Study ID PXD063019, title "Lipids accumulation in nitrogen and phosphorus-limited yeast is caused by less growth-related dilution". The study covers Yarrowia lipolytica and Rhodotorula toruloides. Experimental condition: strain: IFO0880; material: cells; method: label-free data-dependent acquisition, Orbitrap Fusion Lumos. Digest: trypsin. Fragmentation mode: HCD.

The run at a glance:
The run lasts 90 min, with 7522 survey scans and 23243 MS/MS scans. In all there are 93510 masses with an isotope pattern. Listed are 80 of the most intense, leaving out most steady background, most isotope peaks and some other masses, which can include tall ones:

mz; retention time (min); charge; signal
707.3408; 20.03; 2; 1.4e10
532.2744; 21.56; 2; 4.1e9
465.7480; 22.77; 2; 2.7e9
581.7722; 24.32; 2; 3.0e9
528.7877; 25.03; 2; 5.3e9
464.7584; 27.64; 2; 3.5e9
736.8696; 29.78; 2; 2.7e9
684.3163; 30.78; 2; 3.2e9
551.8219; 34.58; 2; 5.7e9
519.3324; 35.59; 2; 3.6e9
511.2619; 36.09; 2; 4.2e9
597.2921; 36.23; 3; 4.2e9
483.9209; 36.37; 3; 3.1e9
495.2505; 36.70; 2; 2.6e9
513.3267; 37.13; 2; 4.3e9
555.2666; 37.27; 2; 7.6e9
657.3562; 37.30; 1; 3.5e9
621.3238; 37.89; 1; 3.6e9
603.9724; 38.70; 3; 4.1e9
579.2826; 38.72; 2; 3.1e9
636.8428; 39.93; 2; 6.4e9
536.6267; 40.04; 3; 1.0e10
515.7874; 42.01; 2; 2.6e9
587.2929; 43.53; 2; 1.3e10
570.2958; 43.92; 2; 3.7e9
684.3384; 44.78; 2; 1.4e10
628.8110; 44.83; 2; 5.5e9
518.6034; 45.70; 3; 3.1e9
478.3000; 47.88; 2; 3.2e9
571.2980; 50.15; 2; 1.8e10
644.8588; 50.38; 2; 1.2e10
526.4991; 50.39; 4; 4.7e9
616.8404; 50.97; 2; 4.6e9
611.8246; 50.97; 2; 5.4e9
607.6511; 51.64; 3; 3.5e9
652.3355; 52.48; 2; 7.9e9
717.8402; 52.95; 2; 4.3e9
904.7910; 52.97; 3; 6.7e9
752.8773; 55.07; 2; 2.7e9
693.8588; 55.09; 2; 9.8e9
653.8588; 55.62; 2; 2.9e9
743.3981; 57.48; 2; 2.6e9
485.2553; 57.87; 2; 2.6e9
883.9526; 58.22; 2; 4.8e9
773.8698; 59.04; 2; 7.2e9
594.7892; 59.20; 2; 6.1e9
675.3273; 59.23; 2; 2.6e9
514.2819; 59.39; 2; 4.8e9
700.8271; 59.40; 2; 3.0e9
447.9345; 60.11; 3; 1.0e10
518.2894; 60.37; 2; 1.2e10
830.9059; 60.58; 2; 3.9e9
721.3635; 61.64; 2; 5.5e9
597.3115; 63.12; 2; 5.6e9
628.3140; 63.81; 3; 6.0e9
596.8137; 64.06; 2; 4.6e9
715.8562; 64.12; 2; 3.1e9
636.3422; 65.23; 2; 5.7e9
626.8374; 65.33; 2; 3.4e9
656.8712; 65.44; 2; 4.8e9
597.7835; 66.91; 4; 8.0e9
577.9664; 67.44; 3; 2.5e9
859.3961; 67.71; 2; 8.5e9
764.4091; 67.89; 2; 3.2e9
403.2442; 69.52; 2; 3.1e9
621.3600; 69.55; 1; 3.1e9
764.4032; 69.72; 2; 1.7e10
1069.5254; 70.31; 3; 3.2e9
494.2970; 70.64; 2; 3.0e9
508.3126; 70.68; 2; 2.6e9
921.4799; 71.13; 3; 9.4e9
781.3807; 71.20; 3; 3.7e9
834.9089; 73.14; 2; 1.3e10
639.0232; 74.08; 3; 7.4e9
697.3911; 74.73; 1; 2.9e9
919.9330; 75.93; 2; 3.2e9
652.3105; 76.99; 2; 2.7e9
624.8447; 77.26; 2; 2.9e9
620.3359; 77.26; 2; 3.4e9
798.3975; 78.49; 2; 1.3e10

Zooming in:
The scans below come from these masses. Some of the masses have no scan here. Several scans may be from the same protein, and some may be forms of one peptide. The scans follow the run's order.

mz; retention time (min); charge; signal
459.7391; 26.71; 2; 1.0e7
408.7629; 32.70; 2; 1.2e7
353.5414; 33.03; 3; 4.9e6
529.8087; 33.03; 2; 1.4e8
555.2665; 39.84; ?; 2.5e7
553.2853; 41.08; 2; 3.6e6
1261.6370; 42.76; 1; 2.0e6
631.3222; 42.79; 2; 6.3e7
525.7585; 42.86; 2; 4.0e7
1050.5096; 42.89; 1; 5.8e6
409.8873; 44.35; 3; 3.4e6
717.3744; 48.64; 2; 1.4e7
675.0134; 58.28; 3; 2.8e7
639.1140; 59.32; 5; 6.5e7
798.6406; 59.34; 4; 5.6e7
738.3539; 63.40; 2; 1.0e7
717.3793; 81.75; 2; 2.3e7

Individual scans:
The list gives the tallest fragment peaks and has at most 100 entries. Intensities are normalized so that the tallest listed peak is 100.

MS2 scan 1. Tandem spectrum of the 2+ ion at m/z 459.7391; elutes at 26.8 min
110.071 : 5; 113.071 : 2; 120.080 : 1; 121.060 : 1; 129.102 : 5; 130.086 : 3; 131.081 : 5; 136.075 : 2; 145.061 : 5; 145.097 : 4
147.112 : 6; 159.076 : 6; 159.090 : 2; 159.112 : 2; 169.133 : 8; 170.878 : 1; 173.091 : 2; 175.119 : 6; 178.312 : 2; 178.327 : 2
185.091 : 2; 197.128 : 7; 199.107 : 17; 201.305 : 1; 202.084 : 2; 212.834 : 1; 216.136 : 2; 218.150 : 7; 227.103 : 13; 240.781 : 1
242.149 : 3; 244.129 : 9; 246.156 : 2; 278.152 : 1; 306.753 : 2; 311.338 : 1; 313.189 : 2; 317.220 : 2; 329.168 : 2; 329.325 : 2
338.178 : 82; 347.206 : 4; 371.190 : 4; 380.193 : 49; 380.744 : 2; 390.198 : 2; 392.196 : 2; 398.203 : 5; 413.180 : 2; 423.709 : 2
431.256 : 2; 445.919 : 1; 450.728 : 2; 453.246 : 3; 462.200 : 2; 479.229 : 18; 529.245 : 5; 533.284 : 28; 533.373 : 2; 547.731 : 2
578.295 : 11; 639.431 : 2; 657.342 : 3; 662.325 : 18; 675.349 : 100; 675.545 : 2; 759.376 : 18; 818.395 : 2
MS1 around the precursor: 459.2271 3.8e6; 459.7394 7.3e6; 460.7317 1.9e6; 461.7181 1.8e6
Fragment ions:
675.349 → y_6+
338.178 → y_6++
479.229 → y_4+
578.295 → y_5+
244.129 → b_3+
169.133 → internal VP-CO
197.128 → internal VP
147.112 → y_1+
129.102 → y_1-H2O+
529.245 → internal PVSNM
398.203 → internal PVSN
145.061 → b_2+
657.342 → y_6-H2O+
130.086 → y_1-NH3+
462.200 → y_4-NH3+
392.196 → y_3+
202.084 → internal SN
216.136 → a_3+
278.152 → y_2+
First choice: SGVPVSNMK
ID confidence: 99%
Source protein: RHTO0S01e10836g1_1 (RHTO0S_01e10836g, A0A061AKZ3)

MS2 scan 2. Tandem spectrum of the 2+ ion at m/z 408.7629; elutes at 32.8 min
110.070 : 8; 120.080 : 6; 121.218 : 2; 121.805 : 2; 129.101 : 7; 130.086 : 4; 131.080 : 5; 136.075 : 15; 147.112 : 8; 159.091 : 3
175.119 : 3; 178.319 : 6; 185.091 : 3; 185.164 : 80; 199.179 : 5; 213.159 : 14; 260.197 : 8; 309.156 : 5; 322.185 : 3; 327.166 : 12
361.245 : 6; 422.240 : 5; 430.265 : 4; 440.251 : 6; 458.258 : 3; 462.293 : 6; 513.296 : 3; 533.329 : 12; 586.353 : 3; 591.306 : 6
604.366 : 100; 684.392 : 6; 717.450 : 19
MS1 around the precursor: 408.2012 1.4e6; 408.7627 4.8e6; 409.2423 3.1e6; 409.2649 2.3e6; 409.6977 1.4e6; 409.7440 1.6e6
Fragment ions:
604.366 → y_6+
185.164 → a_2+
717.450 → y_7+
213.159 → b_2+
533.329 → y_5+
147.112 → y_1+
260.197 → y_2+
129.101 → y_1-H2O+
361.245 → y_3+
462.293 → y_4+
130.086 → y_1-NH3+
586.353 → y_6-H2O+
First choice: VIAATTLK
ID confidence: 99%
Source protein: RHTO0S01e10836g1_1 (RHTO0S_01e10836g, A0A061AKZ3)

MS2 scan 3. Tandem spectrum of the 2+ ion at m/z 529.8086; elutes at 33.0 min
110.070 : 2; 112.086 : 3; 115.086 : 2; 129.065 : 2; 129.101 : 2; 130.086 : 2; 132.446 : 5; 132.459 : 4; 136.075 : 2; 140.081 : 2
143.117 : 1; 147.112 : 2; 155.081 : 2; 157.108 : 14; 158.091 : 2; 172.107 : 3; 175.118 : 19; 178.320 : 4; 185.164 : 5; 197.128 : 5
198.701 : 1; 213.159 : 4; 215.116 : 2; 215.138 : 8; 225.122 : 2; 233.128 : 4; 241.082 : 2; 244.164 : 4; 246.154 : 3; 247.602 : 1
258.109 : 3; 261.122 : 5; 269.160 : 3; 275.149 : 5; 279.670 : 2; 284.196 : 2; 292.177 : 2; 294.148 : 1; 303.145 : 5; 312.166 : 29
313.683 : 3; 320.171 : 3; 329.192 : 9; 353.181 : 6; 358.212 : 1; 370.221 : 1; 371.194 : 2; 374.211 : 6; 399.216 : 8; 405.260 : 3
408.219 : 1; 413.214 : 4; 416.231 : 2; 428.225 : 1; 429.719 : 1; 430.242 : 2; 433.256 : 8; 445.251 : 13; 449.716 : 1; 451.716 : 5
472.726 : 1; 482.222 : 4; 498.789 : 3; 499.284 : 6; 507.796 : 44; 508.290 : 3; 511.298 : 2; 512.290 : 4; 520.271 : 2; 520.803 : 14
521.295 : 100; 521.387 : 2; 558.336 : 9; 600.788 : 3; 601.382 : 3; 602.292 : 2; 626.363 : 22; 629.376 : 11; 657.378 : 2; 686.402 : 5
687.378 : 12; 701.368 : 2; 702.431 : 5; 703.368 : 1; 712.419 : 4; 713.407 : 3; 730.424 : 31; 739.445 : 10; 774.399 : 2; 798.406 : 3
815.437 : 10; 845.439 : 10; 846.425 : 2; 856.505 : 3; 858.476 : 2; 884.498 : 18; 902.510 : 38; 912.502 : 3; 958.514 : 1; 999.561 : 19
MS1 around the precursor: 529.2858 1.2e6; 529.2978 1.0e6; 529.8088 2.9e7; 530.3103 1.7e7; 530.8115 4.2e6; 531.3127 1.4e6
Fragment ions:
521.295 → prec-NH3++
902.510 → y_8+
730.424 → b_6+
312.166 → y_3-NH3+
626.363 → y_6+
175.118 → y_1+
884.498 → b_8+
157.108 → y_1-H2O+
520.803 → prec-H2O++
629.376 → b_5+
739.445 → y_7+
329.192 → y_3+
433.256 → b_3+
702.431 → a_6+
303.145 → b_2-NH3+
197.128 → internal PV
413.214 → y_4-NH3+
712.419 → b_6-H2O+
320.171 → b_2+
405.260 → a_3+
112.086 → imm R-NH3
601.382 → a_5+
856.505 → a_8+
313.683 → y_6++
430.242 → y_4+
416.231 → b_3-NH3+
158.091 → y_1-NH3+
136.075 → imm Y
292.177 → a_2+
215.116 → y_2-NH3+
155.081 → internal PG
511.298 → y_5-H2O+
First choice: RYLPVTPGR
ID confidence: 99%
Source protein: Large ribosomal subunit protein uL2m (FGENESH: predicted gene_8.105, A0A0K3CFA8)

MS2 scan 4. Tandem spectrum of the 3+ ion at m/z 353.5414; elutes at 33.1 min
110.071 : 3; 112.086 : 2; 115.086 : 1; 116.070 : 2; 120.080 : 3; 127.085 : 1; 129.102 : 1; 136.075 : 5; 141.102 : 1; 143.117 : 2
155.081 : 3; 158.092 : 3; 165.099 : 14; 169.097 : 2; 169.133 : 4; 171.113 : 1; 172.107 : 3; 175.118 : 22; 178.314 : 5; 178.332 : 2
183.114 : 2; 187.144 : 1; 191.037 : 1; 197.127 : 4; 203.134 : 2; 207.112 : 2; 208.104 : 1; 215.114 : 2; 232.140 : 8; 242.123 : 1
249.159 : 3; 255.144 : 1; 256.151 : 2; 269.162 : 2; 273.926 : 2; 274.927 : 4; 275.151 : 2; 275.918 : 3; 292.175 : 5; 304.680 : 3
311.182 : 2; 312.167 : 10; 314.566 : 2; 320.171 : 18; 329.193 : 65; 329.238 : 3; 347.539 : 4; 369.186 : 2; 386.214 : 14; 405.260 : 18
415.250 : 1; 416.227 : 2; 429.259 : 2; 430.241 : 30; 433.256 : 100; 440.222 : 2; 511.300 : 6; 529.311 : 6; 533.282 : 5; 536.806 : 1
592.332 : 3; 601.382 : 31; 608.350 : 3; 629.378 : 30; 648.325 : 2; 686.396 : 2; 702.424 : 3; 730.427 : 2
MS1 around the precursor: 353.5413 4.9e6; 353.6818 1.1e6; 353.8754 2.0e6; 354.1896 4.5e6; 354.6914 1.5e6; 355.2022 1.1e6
Same neutral mass as scan 3, at another charge and at about the same time. The peaks in common include scan 3's b_2+, b_3+, b_5+, b_6+, y_1+, y_3+ and y_4+.
Fragment ions:
433.256 → b_3+
329.193 → y_3+
601.382 → a_5+
430.241 → y_4+
629.378 → b_5+
175.118 → y_1+
405.260 → a_3+
320.171 → b_2+
165.099 → y_3++
312.167 → y_3-NH3+
232.140 → y_2+
529.311 → y_5+
511.300 → y_5-H2O+
136.075 → imm Y
292.175 → a_2+
169.133 → internal PV-CO
347.539 → prec-H2O+++
197.127 → internal PV
158.092 → y_1-NH3+
304.680 → y_6-H2O++
155.081 → internal PG
608.350 → y_6-H2O+
215.114 → y_2-NH3+
730.427 → b_6+
311.182 → y_3-H2O+
256.151 → y_5-H2O++
112.086 → imm R-NH3
207.112 → y_4-NH3++
416.227 → b_3-NH3+
415.250 → b_3-H2O+
127.085 → internal PG-CO
First choice: RYLPVTPGR
ID confidence: 99%
Source protein: Large ribosomal subunit protein uL2m (FGENESH: predicted gene_8.105, A0A0K3CFA8)

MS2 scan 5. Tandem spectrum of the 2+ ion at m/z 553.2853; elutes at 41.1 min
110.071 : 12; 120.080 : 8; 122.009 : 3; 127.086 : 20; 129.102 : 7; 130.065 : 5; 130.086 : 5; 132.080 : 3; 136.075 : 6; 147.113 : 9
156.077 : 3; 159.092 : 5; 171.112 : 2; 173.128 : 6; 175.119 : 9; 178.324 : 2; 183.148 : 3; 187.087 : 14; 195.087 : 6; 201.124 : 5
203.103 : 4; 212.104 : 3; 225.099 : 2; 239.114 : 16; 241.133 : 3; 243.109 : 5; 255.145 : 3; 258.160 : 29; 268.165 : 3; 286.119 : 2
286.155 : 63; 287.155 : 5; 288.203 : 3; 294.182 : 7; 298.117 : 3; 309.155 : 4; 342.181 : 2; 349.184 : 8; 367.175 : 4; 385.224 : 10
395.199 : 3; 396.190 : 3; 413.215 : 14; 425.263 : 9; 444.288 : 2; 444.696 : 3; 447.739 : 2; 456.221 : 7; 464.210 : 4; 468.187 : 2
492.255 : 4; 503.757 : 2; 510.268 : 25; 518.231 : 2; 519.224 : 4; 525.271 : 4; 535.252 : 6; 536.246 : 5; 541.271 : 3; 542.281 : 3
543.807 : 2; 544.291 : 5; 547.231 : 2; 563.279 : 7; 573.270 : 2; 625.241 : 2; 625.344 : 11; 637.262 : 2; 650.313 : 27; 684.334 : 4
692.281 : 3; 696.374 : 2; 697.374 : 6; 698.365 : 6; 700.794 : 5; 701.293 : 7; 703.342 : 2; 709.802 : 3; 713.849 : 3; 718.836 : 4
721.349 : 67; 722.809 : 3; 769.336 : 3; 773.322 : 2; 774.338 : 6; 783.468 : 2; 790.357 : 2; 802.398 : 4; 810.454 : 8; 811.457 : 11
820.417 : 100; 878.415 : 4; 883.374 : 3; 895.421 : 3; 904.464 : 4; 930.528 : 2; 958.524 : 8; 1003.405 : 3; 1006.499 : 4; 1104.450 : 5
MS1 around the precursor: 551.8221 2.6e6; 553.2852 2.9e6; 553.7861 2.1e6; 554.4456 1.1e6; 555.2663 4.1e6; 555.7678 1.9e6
Fragment ions:
820.417 → y_8+
721.349 → y_7+
286.155 → b_2+
258.160 → a_2+
650.313 → y_6+
385.224 → b_3+
175.119 → y_1+
349.184 → y_3+
563.279 → y_5+
159.092 → imm W
1006.499 → y_9+
464.210 → y_4+
171.112 → internal VA
703.342 → y_7-H2O+
503.757 → y_9++
First choice: VWVASVDSSR
ID confidence: 99%
Source protein: isoleucine--tRNA ligase (FGENESH: predicted gene_7.413, A0A0K3CHQ3)

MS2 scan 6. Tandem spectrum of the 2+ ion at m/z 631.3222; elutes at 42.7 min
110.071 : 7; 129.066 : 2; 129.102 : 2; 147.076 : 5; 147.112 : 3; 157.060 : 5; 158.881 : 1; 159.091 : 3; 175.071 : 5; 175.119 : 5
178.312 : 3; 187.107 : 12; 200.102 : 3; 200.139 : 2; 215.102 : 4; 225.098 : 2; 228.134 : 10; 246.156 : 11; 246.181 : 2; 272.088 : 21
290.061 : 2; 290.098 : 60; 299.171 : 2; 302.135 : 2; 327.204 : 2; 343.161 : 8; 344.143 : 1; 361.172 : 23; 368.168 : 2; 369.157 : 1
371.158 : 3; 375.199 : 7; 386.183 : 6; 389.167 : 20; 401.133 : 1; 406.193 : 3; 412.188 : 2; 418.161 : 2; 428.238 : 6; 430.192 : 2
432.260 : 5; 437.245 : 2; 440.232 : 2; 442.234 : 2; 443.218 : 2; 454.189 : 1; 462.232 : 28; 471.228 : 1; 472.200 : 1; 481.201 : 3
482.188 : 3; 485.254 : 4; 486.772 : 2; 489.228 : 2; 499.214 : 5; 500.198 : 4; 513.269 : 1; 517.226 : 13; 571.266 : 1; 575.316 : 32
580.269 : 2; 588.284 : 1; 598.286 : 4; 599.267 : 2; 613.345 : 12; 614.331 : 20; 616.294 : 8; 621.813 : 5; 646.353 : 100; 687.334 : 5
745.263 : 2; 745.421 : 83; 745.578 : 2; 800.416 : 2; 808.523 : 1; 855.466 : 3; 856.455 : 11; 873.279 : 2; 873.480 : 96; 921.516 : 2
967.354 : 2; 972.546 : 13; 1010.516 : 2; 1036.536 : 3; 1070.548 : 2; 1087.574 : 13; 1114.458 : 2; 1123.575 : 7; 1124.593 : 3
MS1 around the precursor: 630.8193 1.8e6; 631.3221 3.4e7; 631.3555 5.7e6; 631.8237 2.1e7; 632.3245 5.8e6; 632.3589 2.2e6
Fragment ions:
646.353 → y_6+
873.480 → y_8+
745.421 → y_7+
290.098 → b_3+
575.316 → y_5+
462.232 → y_4+
361.172 → a_4+
272.088 → b_3-H2O+
389.167 → b_4+
1087.574 → y_10+
972.546 → y_9+
517.226 → b_5+
187.107 → internal DV-CO
246.156 → y_2+
856.455 → y_8-NH3+
228.134 → internal VQ
616.294 → b_6+
343.161 → internal DVQ
375.199 → y_3+
428.238 → y_8-H2O++
499.214 → b_5-H2O+
175.071 → b_2+
175.119 → y_1+
687.334 → b_7+
147.076 → a_2+
157.060 → b_2-H2O+
500.198 → b_5-NH3+
598.286 → b_6-H2O+
215.102 → internal DV
855.466 → y_8-H2O+
371.158 → b_4-H2O+
599.267 → b_6-NH3+
299.171 → internal QVA
430.192 → internal SDVQ
437.245 → y_8++
800.416 → b_8+
489.228 → a_5+
200.139 → internal VQ-CO
1070.548 → y_10-NH3+
302.135 → internal SDV
327.204 → internal VQV
First choice: SSDVQVALSEAR
ID confidence: 99%
Source protein: Pterin-binding domain-containing protein (AAT19DRAFT_14377, A0A2T0ABI3)

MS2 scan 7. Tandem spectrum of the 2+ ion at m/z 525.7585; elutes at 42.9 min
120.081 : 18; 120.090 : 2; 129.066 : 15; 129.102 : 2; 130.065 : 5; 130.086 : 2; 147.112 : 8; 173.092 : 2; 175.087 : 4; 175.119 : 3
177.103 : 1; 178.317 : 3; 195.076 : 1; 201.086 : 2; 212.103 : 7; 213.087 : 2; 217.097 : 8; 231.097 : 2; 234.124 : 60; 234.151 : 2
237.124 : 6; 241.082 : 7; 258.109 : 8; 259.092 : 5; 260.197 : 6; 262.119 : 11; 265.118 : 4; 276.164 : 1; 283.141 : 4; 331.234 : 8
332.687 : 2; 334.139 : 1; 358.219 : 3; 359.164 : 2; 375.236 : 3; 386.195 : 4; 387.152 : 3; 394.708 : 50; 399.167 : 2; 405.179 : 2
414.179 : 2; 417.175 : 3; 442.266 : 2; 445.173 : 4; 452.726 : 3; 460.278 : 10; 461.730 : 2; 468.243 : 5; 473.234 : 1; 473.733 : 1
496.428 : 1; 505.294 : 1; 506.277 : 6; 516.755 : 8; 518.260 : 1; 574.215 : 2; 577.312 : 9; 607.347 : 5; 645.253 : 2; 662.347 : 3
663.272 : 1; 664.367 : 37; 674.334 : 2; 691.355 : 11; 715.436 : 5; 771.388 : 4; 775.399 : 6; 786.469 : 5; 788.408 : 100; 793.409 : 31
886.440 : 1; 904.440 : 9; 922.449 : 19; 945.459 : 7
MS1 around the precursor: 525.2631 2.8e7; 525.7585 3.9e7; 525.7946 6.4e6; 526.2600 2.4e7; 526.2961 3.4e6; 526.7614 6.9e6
Fragment ions:
664.367 → y_6+
793.409 → y_7+
922.449 → y_8+
120.081 → imm F
129.066 → b_2+
460.278 → y_4+
904.440 → y_8-H2O+
516.755 → prec-H2O++
147.112 → y_1+
258.109 → b_3+
331.234 → y_3+
775.399 → y_7-H2O+
260.197 → y_2+
607.347 → y_5+
387.152 → b_4+
452.726 → y_8-H2O++
129.102 → y_1-H2O+
405.179 → internal GFEA
130.086 → y_1-NH3+
442.266 → y_4-H2O+
461.730 → y_8++
332.687 → y_6++
334.139 → internal EGF
First choice: GAEEGFEALK
ID confidence: 99%
Source protein: RHTO0S01e10836g1_1 (RHTO0S_01e10836g, A0A061AKZ3)

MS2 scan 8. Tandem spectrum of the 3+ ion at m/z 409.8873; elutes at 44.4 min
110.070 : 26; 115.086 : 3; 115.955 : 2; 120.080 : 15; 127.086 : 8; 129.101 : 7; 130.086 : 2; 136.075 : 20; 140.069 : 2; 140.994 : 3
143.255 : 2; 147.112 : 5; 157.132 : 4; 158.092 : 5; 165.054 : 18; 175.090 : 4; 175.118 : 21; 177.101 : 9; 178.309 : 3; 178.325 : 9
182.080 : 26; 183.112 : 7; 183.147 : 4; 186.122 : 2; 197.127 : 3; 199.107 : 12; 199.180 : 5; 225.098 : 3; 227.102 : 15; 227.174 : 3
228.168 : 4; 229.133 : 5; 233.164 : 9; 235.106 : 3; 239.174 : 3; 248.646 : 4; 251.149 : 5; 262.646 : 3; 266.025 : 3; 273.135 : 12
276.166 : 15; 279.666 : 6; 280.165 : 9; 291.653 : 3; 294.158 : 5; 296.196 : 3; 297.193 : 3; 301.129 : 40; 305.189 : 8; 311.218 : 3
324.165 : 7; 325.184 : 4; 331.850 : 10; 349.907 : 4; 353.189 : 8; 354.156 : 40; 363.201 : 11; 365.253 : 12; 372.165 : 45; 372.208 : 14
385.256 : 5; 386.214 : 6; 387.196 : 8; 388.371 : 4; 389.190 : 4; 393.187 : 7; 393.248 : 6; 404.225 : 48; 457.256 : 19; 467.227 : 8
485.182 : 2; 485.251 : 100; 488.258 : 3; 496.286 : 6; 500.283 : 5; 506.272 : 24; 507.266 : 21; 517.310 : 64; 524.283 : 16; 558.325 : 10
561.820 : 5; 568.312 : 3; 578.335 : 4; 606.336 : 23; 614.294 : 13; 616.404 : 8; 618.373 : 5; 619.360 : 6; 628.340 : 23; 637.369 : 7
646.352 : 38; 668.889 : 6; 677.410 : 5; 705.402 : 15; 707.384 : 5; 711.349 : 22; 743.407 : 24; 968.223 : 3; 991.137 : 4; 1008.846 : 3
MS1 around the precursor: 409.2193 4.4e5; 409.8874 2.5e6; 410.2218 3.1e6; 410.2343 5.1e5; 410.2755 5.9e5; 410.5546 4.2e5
Fragment ions:
485.251 → b_4+
517.310 → y_4+
404.225 → y_3+
372.165 → b_3+
354.156 → b_3-H2O+
301.129 → b_2+
646.352 → y_5+
110.070 → imm H
743.407 → y_6+
628.340 → y_5-H2O+
711.349 → b_6+
175.118 → y_1+
136.075 → imm Y
457.256 → a_4+
276.166 → y_2+
227.102 → internal PE
372.208 → y_6++
199.107 → internal PE-CO
273.135 → a_2+
363.201 → y_6-H2O++
387.196 → y_3-NH3+
386.214 → y_3-H2O+
158.092 → y_1-NH3+
500.283 → y_4-NH3+
291.653 → b_5++
235.106 → internal YA
First choice: HYAIPELQTR
ID confidence: 99%
Source protein: RHTO0S01e10836g1_1 (RHTO0S_01e10836g, A0A061AKZ3)

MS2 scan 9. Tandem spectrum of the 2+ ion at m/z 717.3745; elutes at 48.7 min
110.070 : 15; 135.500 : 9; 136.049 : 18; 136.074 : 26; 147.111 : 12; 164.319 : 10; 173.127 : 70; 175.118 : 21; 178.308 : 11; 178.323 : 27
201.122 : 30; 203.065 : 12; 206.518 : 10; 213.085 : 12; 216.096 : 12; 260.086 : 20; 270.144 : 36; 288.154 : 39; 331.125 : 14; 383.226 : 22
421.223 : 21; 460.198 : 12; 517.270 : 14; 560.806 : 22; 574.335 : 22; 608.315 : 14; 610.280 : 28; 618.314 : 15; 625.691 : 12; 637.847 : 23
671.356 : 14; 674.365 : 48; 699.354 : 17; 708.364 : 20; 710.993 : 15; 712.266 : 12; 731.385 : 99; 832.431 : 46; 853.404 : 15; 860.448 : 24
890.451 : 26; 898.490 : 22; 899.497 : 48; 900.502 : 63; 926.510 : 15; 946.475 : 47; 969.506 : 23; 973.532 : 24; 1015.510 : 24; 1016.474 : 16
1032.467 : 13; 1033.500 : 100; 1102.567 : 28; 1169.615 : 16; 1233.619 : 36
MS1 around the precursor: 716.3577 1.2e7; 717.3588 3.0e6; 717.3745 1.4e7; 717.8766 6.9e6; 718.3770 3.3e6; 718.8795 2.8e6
Fragment ions:
1033.500 → y_10+
731.385 → y_7+
173.127 → a_2+
674.365 → y_6+
946.475 → y_9+
832.431 → y_8+
288.154 → b_3+
1233.619 → y_12+
270.144 → b_3-H2O+
201.122 → b_2+
969.506 → y_10-CH4SO+
383.226 → b_4-H2O+
175.118 → y_1+
421.223 → y_3+
708.364 → prec-H2O++
1016.474 → y_10-NH3+
1169.615 → y_12-CH4SO+
608.315 → y_12-H2O++
216.096 → internal NT
First choice: SISLSNTGPGVM(ox)VR
ID confidence: 90%
Could also be: SISLSNTGP(ox)GVMVR (10%)
Positional isomers that this scan does not fully resolve.
Source protein: Large ribosomal subunit protein uL2m (FGENESH: predicted gene_8.105, A0A0K3CFA8)

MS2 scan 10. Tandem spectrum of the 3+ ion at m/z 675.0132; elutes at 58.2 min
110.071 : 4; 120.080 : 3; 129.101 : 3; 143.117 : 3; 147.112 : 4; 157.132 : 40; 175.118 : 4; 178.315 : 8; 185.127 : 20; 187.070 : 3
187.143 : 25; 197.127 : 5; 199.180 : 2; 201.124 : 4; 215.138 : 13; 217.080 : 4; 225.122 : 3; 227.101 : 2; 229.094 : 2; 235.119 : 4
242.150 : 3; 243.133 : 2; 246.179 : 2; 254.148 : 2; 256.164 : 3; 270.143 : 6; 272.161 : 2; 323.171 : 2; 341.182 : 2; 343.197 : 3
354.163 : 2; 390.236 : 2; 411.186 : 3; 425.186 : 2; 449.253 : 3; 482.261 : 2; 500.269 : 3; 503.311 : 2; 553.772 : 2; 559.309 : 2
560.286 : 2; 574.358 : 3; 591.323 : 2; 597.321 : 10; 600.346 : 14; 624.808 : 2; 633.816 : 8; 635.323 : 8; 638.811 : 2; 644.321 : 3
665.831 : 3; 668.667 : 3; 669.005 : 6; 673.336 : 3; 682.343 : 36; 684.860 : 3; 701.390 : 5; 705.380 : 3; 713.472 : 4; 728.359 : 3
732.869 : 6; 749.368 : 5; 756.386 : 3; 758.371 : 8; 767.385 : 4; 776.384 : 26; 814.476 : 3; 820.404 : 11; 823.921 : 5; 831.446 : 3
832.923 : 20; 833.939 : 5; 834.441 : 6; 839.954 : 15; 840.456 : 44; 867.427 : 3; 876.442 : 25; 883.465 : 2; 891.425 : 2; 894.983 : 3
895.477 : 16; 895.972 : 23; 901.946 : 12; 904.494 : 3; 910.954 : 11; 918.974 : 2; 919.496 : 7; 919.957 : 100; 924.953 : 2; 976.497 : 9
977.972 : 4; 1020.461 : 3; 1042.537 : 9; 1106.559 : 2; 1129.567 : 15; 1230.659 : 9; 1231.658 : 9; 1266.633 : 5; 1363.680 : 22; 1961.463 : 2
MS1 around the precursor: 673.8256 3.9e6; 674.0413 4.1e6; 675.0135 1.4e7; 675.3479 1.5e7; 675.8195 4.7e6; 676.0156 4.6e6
Fragment ions:
919.957 → y_16++
157.132 → a_2+
682.343 → y_11++
776.384 → y_13++
187.143 → internal LT-CO
876.442 → y_15++
1363.680 → y_11+
185.127 → b_2+
832.923 → y_14++
1129.567 → y_9+
600.346 → y_5+
215.138 → internal LT
910.954 → y_16-H2O++
1042.537 → y_8+
976.497 → y_17++
633.816 → y_10++
732.869 → y_12++
669.005 → prec-H2O+++
197.127 → internal LT-H2O
701.390 → y_6+
1266.633 → y_10+
823.921 → y_14-H2O++
175.118 → y_1+
235.119 → internal PH
201.124 → internal LS
110.071 → imm H
767.385 → y_13-H2O++
673.336 → y_11-H2O++
814.476 → y_7+
867.427 → y_15-H2O++
242.150 → internal QI
924.953 → b_17++
624.808 → y_10-H2O++
559.309 → b_6+
254.148 → b_3-H2O+
341.182 → b_4-H2O+
272.161 → b_3+
First choice: ALSSLSTPHSC(nem)LTPSQIR
ID confidence: 99%
Source protein: isoleucine--tRNA ligase (FGENESH: predicted gene_7.413, A0A0K3CHQ3)

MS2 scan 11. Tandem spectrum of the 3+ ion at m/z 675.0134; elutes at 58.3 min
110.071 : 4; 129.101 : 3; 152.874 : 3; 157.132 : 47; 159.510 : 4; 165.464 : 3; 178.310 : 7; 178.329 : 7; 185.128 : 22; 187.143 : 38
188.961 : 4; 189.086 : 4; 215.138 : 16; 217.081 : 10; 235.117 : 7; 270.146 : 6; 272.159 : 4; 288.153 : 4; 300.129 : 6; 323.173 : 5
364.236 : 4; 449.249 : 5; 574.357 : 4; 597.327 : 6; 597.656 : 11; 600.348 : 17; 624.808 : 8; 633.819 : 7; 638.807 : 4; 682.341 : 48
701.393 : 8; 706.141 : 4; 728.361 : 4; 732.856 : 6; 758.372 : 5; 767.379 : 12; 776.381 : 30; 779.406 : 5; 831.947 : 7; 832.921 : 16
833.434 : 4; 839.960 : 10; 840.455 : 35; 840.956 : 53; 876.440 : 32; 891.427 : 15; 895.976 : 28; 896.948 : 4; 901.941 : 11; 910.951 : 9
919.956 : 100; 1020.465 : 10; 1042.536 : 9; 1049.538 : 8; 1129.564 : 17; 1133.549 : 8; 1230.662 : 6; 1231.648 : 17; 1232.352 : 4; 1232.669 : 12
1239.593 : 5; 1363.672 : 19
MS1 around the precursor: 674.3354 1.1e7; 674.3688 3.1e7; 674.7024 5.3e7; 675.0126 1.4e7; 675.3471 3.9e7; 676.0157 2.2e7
Same precursor as scan 10 and at about the same time. Shared peaks include scan 10's y_10++, y_11+, y_11++, y_12++, y_13++, y_14++, y_15++ and y_16++.
Fragment ions:
919.956 → y_16++
682.341 → y_11++
157.132 → a_2+
187.143 → internal LT-CO
876.440 → y_15++
776.381 → y_13++
185.128 → b_2+
1363.672 → y_11+
1129.564 → y_9+
600.348 → y_5+
832.921 → y_14++
215.138 → internal LT
767.379 → y_13-H2O++
910.951 → y_16-H2O++
1042.536 → y_8+
701.393 → y_6+
624.808 → y_10-H2O++
235.117 → internal PH
633.819 → y_10++
732.856 → y_12++
270.146 → internal LSS-H2O
272.159 → b_3+
189.086 → internal ST
288.153 → internal LSS
110.071 → imm H
First choice: ALSSLSTPHSC(nem)LTPSQIR
ID confidence: 99%
Source protein: isoleucine--tRNA ligase (FGENESH: predicted gene_7.413, A0A0K3CHQ3)

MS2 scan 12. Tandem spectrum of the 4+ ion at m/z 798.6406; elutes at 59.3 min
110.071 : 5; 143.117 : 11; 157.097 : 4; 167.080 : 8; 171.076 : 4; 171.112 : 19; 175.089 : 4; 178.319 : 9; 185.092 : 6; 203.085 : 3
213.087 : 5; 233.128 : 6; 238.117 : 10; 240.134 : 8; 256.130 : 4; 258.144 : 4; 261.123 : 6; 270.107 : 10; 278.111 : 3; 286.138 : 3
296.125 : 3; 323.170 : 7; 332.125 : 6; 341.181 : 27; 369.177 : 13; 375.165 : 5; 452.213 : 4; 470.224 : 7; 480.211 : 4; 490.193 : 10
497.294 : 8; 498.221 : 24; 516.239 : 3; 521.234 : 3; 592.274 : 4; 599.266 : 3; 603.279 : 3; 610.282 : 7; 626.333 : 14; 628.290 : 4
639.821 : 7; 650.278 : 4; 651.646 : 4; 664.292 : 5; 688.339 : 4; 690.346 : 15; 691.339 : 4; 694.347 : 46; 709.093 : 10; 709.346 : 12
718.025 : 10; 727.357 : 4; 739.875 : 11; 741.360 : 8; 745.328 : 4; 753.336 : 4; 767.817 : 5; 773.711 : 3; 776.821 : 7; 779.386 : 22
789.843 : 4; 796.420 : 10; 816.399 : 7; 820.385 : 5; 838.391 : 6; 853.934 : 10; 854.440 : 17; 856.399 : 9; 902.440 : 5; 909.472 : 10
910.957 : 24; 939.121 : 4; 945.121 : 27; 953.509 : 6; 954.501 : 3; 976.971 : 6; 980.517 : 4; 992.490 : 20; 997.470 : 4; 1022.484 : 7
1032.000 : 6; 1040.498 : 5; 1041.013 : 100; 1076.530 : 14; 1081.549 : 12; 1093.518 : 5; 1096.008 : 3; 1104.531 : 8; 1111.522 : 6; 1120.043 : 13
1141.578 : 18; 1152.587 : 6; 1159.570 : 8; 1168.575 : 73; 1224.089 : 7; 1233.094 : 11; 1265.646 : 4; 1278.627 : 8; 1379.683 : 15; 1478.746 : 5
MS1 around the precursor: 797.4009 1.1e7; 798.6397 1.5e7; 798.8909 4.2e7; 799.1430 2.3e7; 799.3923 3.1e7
Fragment ions:
1041.013 → y_18++
1168.575 → y_21++
694.347 → y_18+++
341.181 → b_4-H2O+
945.121 → y_26+++
498.221 → internal PDGVE
910.957 → y_16++
779.386 → y_21+++
992.490 → y_17++
171.112 → b_2+
1141.578 → y_10+
854.440 → y_7+
690.346 → y_12++
1379.683 → y_12+
626.333 → y_5+
1076.530 → y_19++
369.177 → internal PDGV
1120.043 → y_20++
709.346 → b_8-H2O+
143.117 → a_2+
739.875 → y_13++
1233.094 → y_22++
270.107 → internal PDG
796.420 → y_14++
853.934 → y_15++
490.193 → internal PYND
238.117 → internal PSA-H2O
718.025 → y_19+++
856.399 → b_9+
741.360 → y_6+
167.080 → internal PS-H2O
240.134 → b_3-H2O+
497.294 → y_4+
1278.627 → y_11+
1159.570 → y_21-H2O++
1022.484 → b_11-H2O+
1224.089 → y_22-H2O++
610.282 → b_7-H2O+
639.821 → y_11++
185.092 → internal PS
953.509 → y_8+
1111.522 → b_12+
838.391 → b_9-H2O+
1032.000 → y_18-H2O++
261.123 → internal PY
233.128 → internal PY-CO
110.071 → imm H
375.165 → internal PYN
213.087 → internal PD
902.440 → y_16-NH3++
1093.518 → b_12-H2O+
1478.746 → y_13+
1040.498 → b_11+
258.144 → b_3+
256.130 → internal PSA
628.290 → b_7+
157.097 → internal GV
727.357 → b_8+
278.111 → internal YN
603.279 → internal PYNDL
286.138 → internal STP
First choice: VASTPDGVEPSAPYNDLVTHGMVLDEHGRK
ID confidence: 99%
Source protein: isoleucine--tRNA ligase (FGENESH: predicted gene_7.413, A0A0K3CHQ3)

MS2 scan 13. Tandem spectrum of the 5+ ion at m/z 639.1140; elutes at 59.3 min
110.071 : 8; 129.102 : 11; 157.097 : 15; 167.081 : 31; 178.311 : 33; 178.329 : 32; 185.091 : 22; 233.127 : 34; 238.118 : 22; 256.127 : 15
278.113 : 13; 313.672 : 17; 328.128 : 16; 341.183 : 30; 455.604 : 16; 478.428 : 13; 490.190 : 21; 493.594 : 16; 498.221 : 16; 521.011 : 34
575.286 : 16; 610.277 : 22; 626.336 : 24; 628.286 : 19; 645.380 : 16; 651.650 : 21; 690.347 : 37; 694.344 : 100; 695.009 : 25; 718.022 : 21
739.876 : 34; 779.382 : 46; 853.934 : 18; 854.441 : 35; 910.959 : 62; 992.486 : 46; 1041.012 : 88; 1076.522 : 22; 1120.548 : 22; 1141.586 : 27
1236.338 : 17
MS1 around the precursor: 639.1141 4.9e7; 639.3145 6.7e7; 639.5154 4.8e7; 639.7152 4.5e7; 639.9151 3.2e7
The same neutral mass as scan 12, at another charge and at about the same time. Shared peaks include scan 12's y_15++, y_16++, y_17++, y_18++, y_18+++, y_19++, y_19+++ and y_21+++.
Fragment ions:
694.344 → y_18+++
1041.012 → y_18++
910.959 → y_16++
992.486 → y_17++
779.382 → y_21+++
690.347 → y_12++
854.441 → y_7+
739.876 → y_13++
167.081 → internal PS-H2O
341.183 → b_4-H2O+
1141.586 → y_10+
626.336 → y_5+
1076.522 → y_19++
238.118 → internal PSA-H2O
185.091 → internal PS
610.277 → b_7-H2O+
718.022 → y_19+++
490.190 → internal PYND
628.286 → b_7+
853.934 → y_15++
313.672 → y_5++
493.594 → y_13+++
498.221 → internal PDGVE
157.097 → internal GV
256.127 → internal PSA
278.113 → internal YN
129.102 → y_1-H2O+
110.071 → imm H
First choice: VASTPDGVEPSAPYNDLVTHGMVLDEHGRK
ID confidence: 90%
Source protein: isoleucine--tRNA ligase (FGENESH: predicted gene_7.413, A0A0K3CHQ3)

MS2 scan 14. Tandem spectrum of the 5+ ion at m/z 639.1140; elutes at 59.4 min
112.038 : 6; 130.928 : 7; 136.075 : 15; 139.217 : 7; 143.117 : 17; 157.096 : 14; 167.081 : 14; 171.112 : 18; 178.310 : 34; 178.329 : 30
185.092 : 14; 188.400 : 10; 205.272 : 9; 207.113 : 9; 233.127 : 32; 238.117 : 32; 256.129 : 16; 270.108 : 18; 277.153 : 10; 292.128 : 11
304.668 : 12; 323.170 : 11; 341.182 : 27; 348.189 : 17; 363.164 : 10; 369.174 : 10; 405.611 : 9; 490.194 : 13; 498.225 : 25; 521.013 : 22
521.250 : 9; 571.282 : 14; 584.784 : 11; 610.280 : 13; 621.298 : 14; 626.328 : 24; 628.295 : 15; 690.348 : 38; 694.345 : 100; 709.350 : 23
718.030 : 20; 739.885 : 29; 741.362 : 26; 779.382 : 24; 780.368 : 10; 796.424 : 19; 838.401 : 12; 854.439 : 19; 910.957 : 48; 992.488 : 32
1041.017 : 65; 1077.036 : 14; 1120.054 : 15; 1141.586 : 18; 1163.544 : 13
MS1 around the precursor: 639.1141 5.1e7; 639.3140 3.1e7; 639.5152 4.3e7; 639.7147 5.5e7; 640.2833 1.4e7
The same precursor as scan 13 and at about the same time. The peaks in common include that scan's y_12++, y_13++, y_16++, y_17++, y_18++, y_18+++, y_19+++ and y_21+++.
Fragment ions:
694.345 → y_18+++
1041.017 → y_18++
910.957 → y_16++
690.348 → y_12++
238.117 → internal PSA-H2O
992.488 → y_17++
739.885 → y_13++
341.182 → b_4-H2O+
741.362 → y_6+
779.382 → y_21+++
626.328 → y_5+
709.350 → b_8-H2O+
718.030 → y_19+++
854.439 → y_7+
796.424 → y_14++
270.108 → internal PDG
1141.586 → y_10+
171.112 → b_2+
143.117 → a_2+
256.129 → internal PSA
1120.054 → y_20++
136.075 → imm Y
628.295 → b_7+
157.096 → internal GV
167.081 → internal PS-H2O
185.092 → internal PS
571.282 → b_6+
610.280 → b_7-H2O+
490.194 → internal PYND
838.401 → b_9-H2O+
304.668 → y_5-H2O++
First choice: VASTPDGVEPSAPYNDLVTHGMVLDEHGRK
ID confidence: 99%
Source protein: isoleucine--tRNA ligase (FGENESH: predicted gene_7.413, A0A0K3CHQ3)

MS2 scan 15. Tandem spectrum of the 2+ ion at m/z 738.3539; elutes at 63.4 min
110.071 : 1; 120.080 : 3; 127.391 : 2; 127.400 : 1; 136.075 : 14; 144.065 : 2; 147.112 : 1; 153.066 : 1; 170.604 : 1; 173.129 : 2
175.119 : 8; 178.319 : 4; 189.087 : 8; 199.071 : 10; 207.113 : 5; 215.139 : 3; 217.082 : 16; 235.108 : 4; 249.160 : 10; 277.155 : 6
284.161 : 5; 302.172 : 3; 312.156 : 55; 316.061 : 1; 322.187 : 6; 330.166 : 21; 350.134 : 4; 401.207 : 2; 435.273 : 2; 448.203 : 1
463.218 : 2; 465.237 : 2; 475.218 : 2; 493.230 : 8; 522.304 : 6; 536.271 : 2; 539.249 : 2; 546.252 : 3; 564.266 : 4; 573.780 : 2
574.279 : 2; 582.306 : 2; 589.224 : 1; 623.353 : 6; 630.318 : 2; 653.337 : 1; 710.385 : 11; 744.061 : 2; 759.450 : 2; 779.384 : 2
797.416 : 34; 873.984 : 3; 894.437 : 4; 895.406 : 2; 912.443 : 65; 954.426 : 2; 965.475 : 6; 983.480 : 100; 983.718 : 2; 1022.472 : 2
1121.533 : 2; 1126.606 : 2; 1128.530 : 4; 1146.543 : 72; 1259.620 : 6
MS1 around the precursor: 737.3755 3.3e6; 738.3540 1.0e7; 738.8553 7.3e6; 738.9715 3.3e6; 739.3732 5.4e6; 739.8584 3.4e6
Fragment ions:
983.480 → y_9+
1146.543 → y_10+
912.443 → y_8+
312.156 → b_3-H2O+
797.416 → y_7+
330.166 → b_3+
217.082 → b_2+
136.075 → imm Y
710.385 → y_6+
199.071 → b_2-H2O+
249.160 → internal LY-CO
189.087 → a_2+
175.119 → y_1+
493.230 → b_4+
277.155 → internal LY
623.353 → y_5+
965.475 → y_9-H2O+
522.304 → y_4+
322.187 → y_2+
1259.620 → y_11+
207.113 → internal YA-CO
350.134 → internal YAD
235.108 → internal YA
564.266 → b_5+
1128.530 → y_10-H2O+
894.437 → y_8-H2O+
120.080 → imm F
302.172 → a_3+
215.139 → internal TL
546.252 → b_5-H2O+
465.237 → a_4+
435.273 → y_3+
536.271 → a_5+
463.218 → internal LYAD
475.218 → b_4-H2O+
574.279 → y_10++ 13C
630.318 → y_11++
573.780 → y_10++
First choice: DTLYADSSTSLFR
ID confidence: 95%
Source protein: isoleucine--tRNA ligase (FGENESH: predicted gene_7.413, A0A0K3CHQ3)

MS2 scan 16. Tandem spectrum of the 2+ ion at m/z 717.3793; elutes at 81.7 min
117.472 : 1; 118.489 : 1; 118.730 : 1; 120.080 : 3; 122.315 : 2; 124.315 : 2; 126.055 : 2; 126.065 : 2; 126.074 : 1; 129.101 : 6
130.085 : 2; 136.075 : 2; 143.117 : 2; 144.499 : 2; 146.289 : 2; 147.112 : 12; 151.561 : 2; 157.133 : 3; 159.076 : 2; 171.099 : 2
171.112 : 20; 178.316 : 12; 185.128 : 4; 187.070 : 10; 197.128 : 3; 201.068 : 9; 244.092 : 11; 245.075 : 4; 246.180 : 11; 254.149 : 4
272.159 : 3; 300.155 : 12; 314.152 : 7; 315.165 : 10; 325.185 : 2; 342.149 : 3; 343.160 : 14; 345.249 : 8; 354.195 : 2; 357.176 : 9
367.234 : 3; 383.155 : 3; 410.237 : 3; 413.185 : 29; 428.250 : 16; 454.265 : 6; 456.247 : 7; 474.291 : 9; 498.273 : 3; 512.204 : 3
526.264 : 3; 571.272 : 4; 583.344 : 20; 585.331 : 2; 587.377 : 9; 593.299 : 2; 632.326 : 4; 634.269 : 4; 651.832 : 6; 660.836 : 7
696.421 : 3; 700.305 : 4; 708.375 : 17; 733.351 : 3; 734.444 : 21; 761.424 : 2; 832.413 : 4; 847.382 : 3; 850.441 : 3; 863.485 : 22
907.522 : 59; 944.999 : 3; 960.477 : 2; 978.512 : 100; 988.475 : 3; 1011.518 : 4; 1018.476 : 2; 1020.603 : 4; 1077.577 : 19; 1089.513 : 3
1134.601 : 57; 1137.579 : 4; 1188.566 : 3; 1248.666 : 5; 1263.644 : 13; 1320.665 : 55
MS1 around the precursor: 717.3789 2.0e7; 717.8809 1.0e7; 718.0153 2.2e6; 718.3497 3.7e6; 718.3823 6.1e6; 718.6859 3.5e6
Fragment ions:
978.512 → y_8+
1134.601 → y_10+
1320.665 → y_12+
863.485 → y_7+
734.444 → y_6+
171.112 → b_2+
1077.577 → y_9+
708.375 → prec-H2O++
428.250 → a_5+
343.160 → internal GEGV
1263.644 → y_11+
300.155 → b_3+
147.112 → y_1+
244.092 → internal GEG
246.180 → y_2+
187.070 → internal GE
474.291 → y_4+
587.377 → y_5+
357.176 → b_4+
345.249 → y_3+
456.247 → b_5+
660.836 → y_12++
651.832 → y_12-H2O++
129.101 → y_1-H2O+
632.326 → y_11++
245.075 → internal DE
571.272 → b_6+
847.382 → b_8+
1089.513 → b_10+
120.080 → imm F
272.159 → a_3+
1188.566 → b_11+
143.117 → a_2+
130.085 → y_1-NH3+
159.076 → internal GE-CO
First choice: IGEGVDEFLEVVK
ID confidence: 99%
Source protein: Alpha/Beta hydrolase fold (AAT19DRAFT_16688, A0A2T0A418)

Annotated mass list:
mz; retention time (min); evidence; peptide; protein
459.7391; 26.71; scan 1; SGVPVSNMK; RHTO0S01e10836g1_1 (A0A061AKZ3)
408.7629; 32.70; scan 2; VIAATTLK; RHTO0S01e10836g1_1 (A0A061AKZ3)
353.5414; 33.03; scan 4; RYLPVTPGR; Large ribosomal subunit protein uL2m (A0A0K3CFA8)
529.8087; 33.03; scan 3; RYLPVTPGR; Large ribosomal subunit protein uL2m (A0A0K3CFA8)
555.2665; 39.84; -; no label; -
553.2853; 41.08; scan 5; VWVASVDSSR; isoleucine--tRNA ligase (A0A0K3CHQ3)
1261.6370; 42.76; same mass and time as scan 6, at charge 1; SSDVQVALSEAR; Pterin-binding domain-containing protein (A0A2T0ABI3)
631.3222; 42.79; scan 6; SSDVQVALSEAR; Pterin-binding domain-containing protein (A0A2T0ABI3)
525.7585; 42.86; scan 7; GAEEGFEALK; RHTO0S01e10836g1_1 (A0A061AKZ3)
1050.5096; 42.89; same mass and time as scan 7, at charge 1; GAEEGFEALK; RHTO0S01e10836g1_1 (A0A061AKZ3)
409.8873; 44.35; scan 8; HYAIPELQTR; RHTO0S01e10836g1_1 (A0A061AKZ3)
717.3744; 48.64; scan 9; SISLSNTGPGVM(ox)VR (site uncertain); Large ribosomal subunit protein uL2m (A0A0K3CFA8)
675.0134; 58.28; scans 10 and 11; ALSSLSTPHSC(nem)LTPSQIR; isoleucine--tRNA ligase (A0A0K3CHQ3)
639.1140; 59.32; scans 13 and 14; VASTPDGVEPSAPYNDLVTHGMVLDEHGRK; isoleucine--tRNA ligase (A0A0K3CHQ3)
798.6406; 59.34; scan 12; VASTPDGVEPSAPYNDLVTHGMVLDEHGRK; isoleucine--tRNA ligase (A0A0K3CHQ3)
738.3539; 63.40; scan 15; DTLYADSSTSLFR; isoleucine--tRNA ligase (A0A0K3CHQ3)
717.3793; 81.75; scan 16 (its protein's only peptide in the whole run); IGEGVDEFLEVVK; Alpha/Beta hydrolase fold (A0A2T0A418) (rests on one peptide)

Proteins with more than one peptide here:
- Scans 1, 2, 7 and 8: 4 peptides of RHTO0S01e10836g1_1 (RHTO0S_01e10836g, A0A061AKZ3). These scans cover residues 158-167, 315-322, 512-521 and 562-570 of its 910 residues.
- Scans 3, 4 and 9: 2 peptides of Large ribosomal subunit protein uL2m (FGENESH: predicted gene_8.105, A0A0K3CFA8). These scans cover residues 62-70 and 261-274 of its 407 residues.
- Scans 5, 10, 11, 12, 13, 14 and 15: 4 peptides of isoleucine--tRNA ligase (FGENESH: predicted gene_7.413, A0A0K3CHQ3). These scans cover residues 151-168, 677-706, 740-749 and 844-856 of its 1081 residues.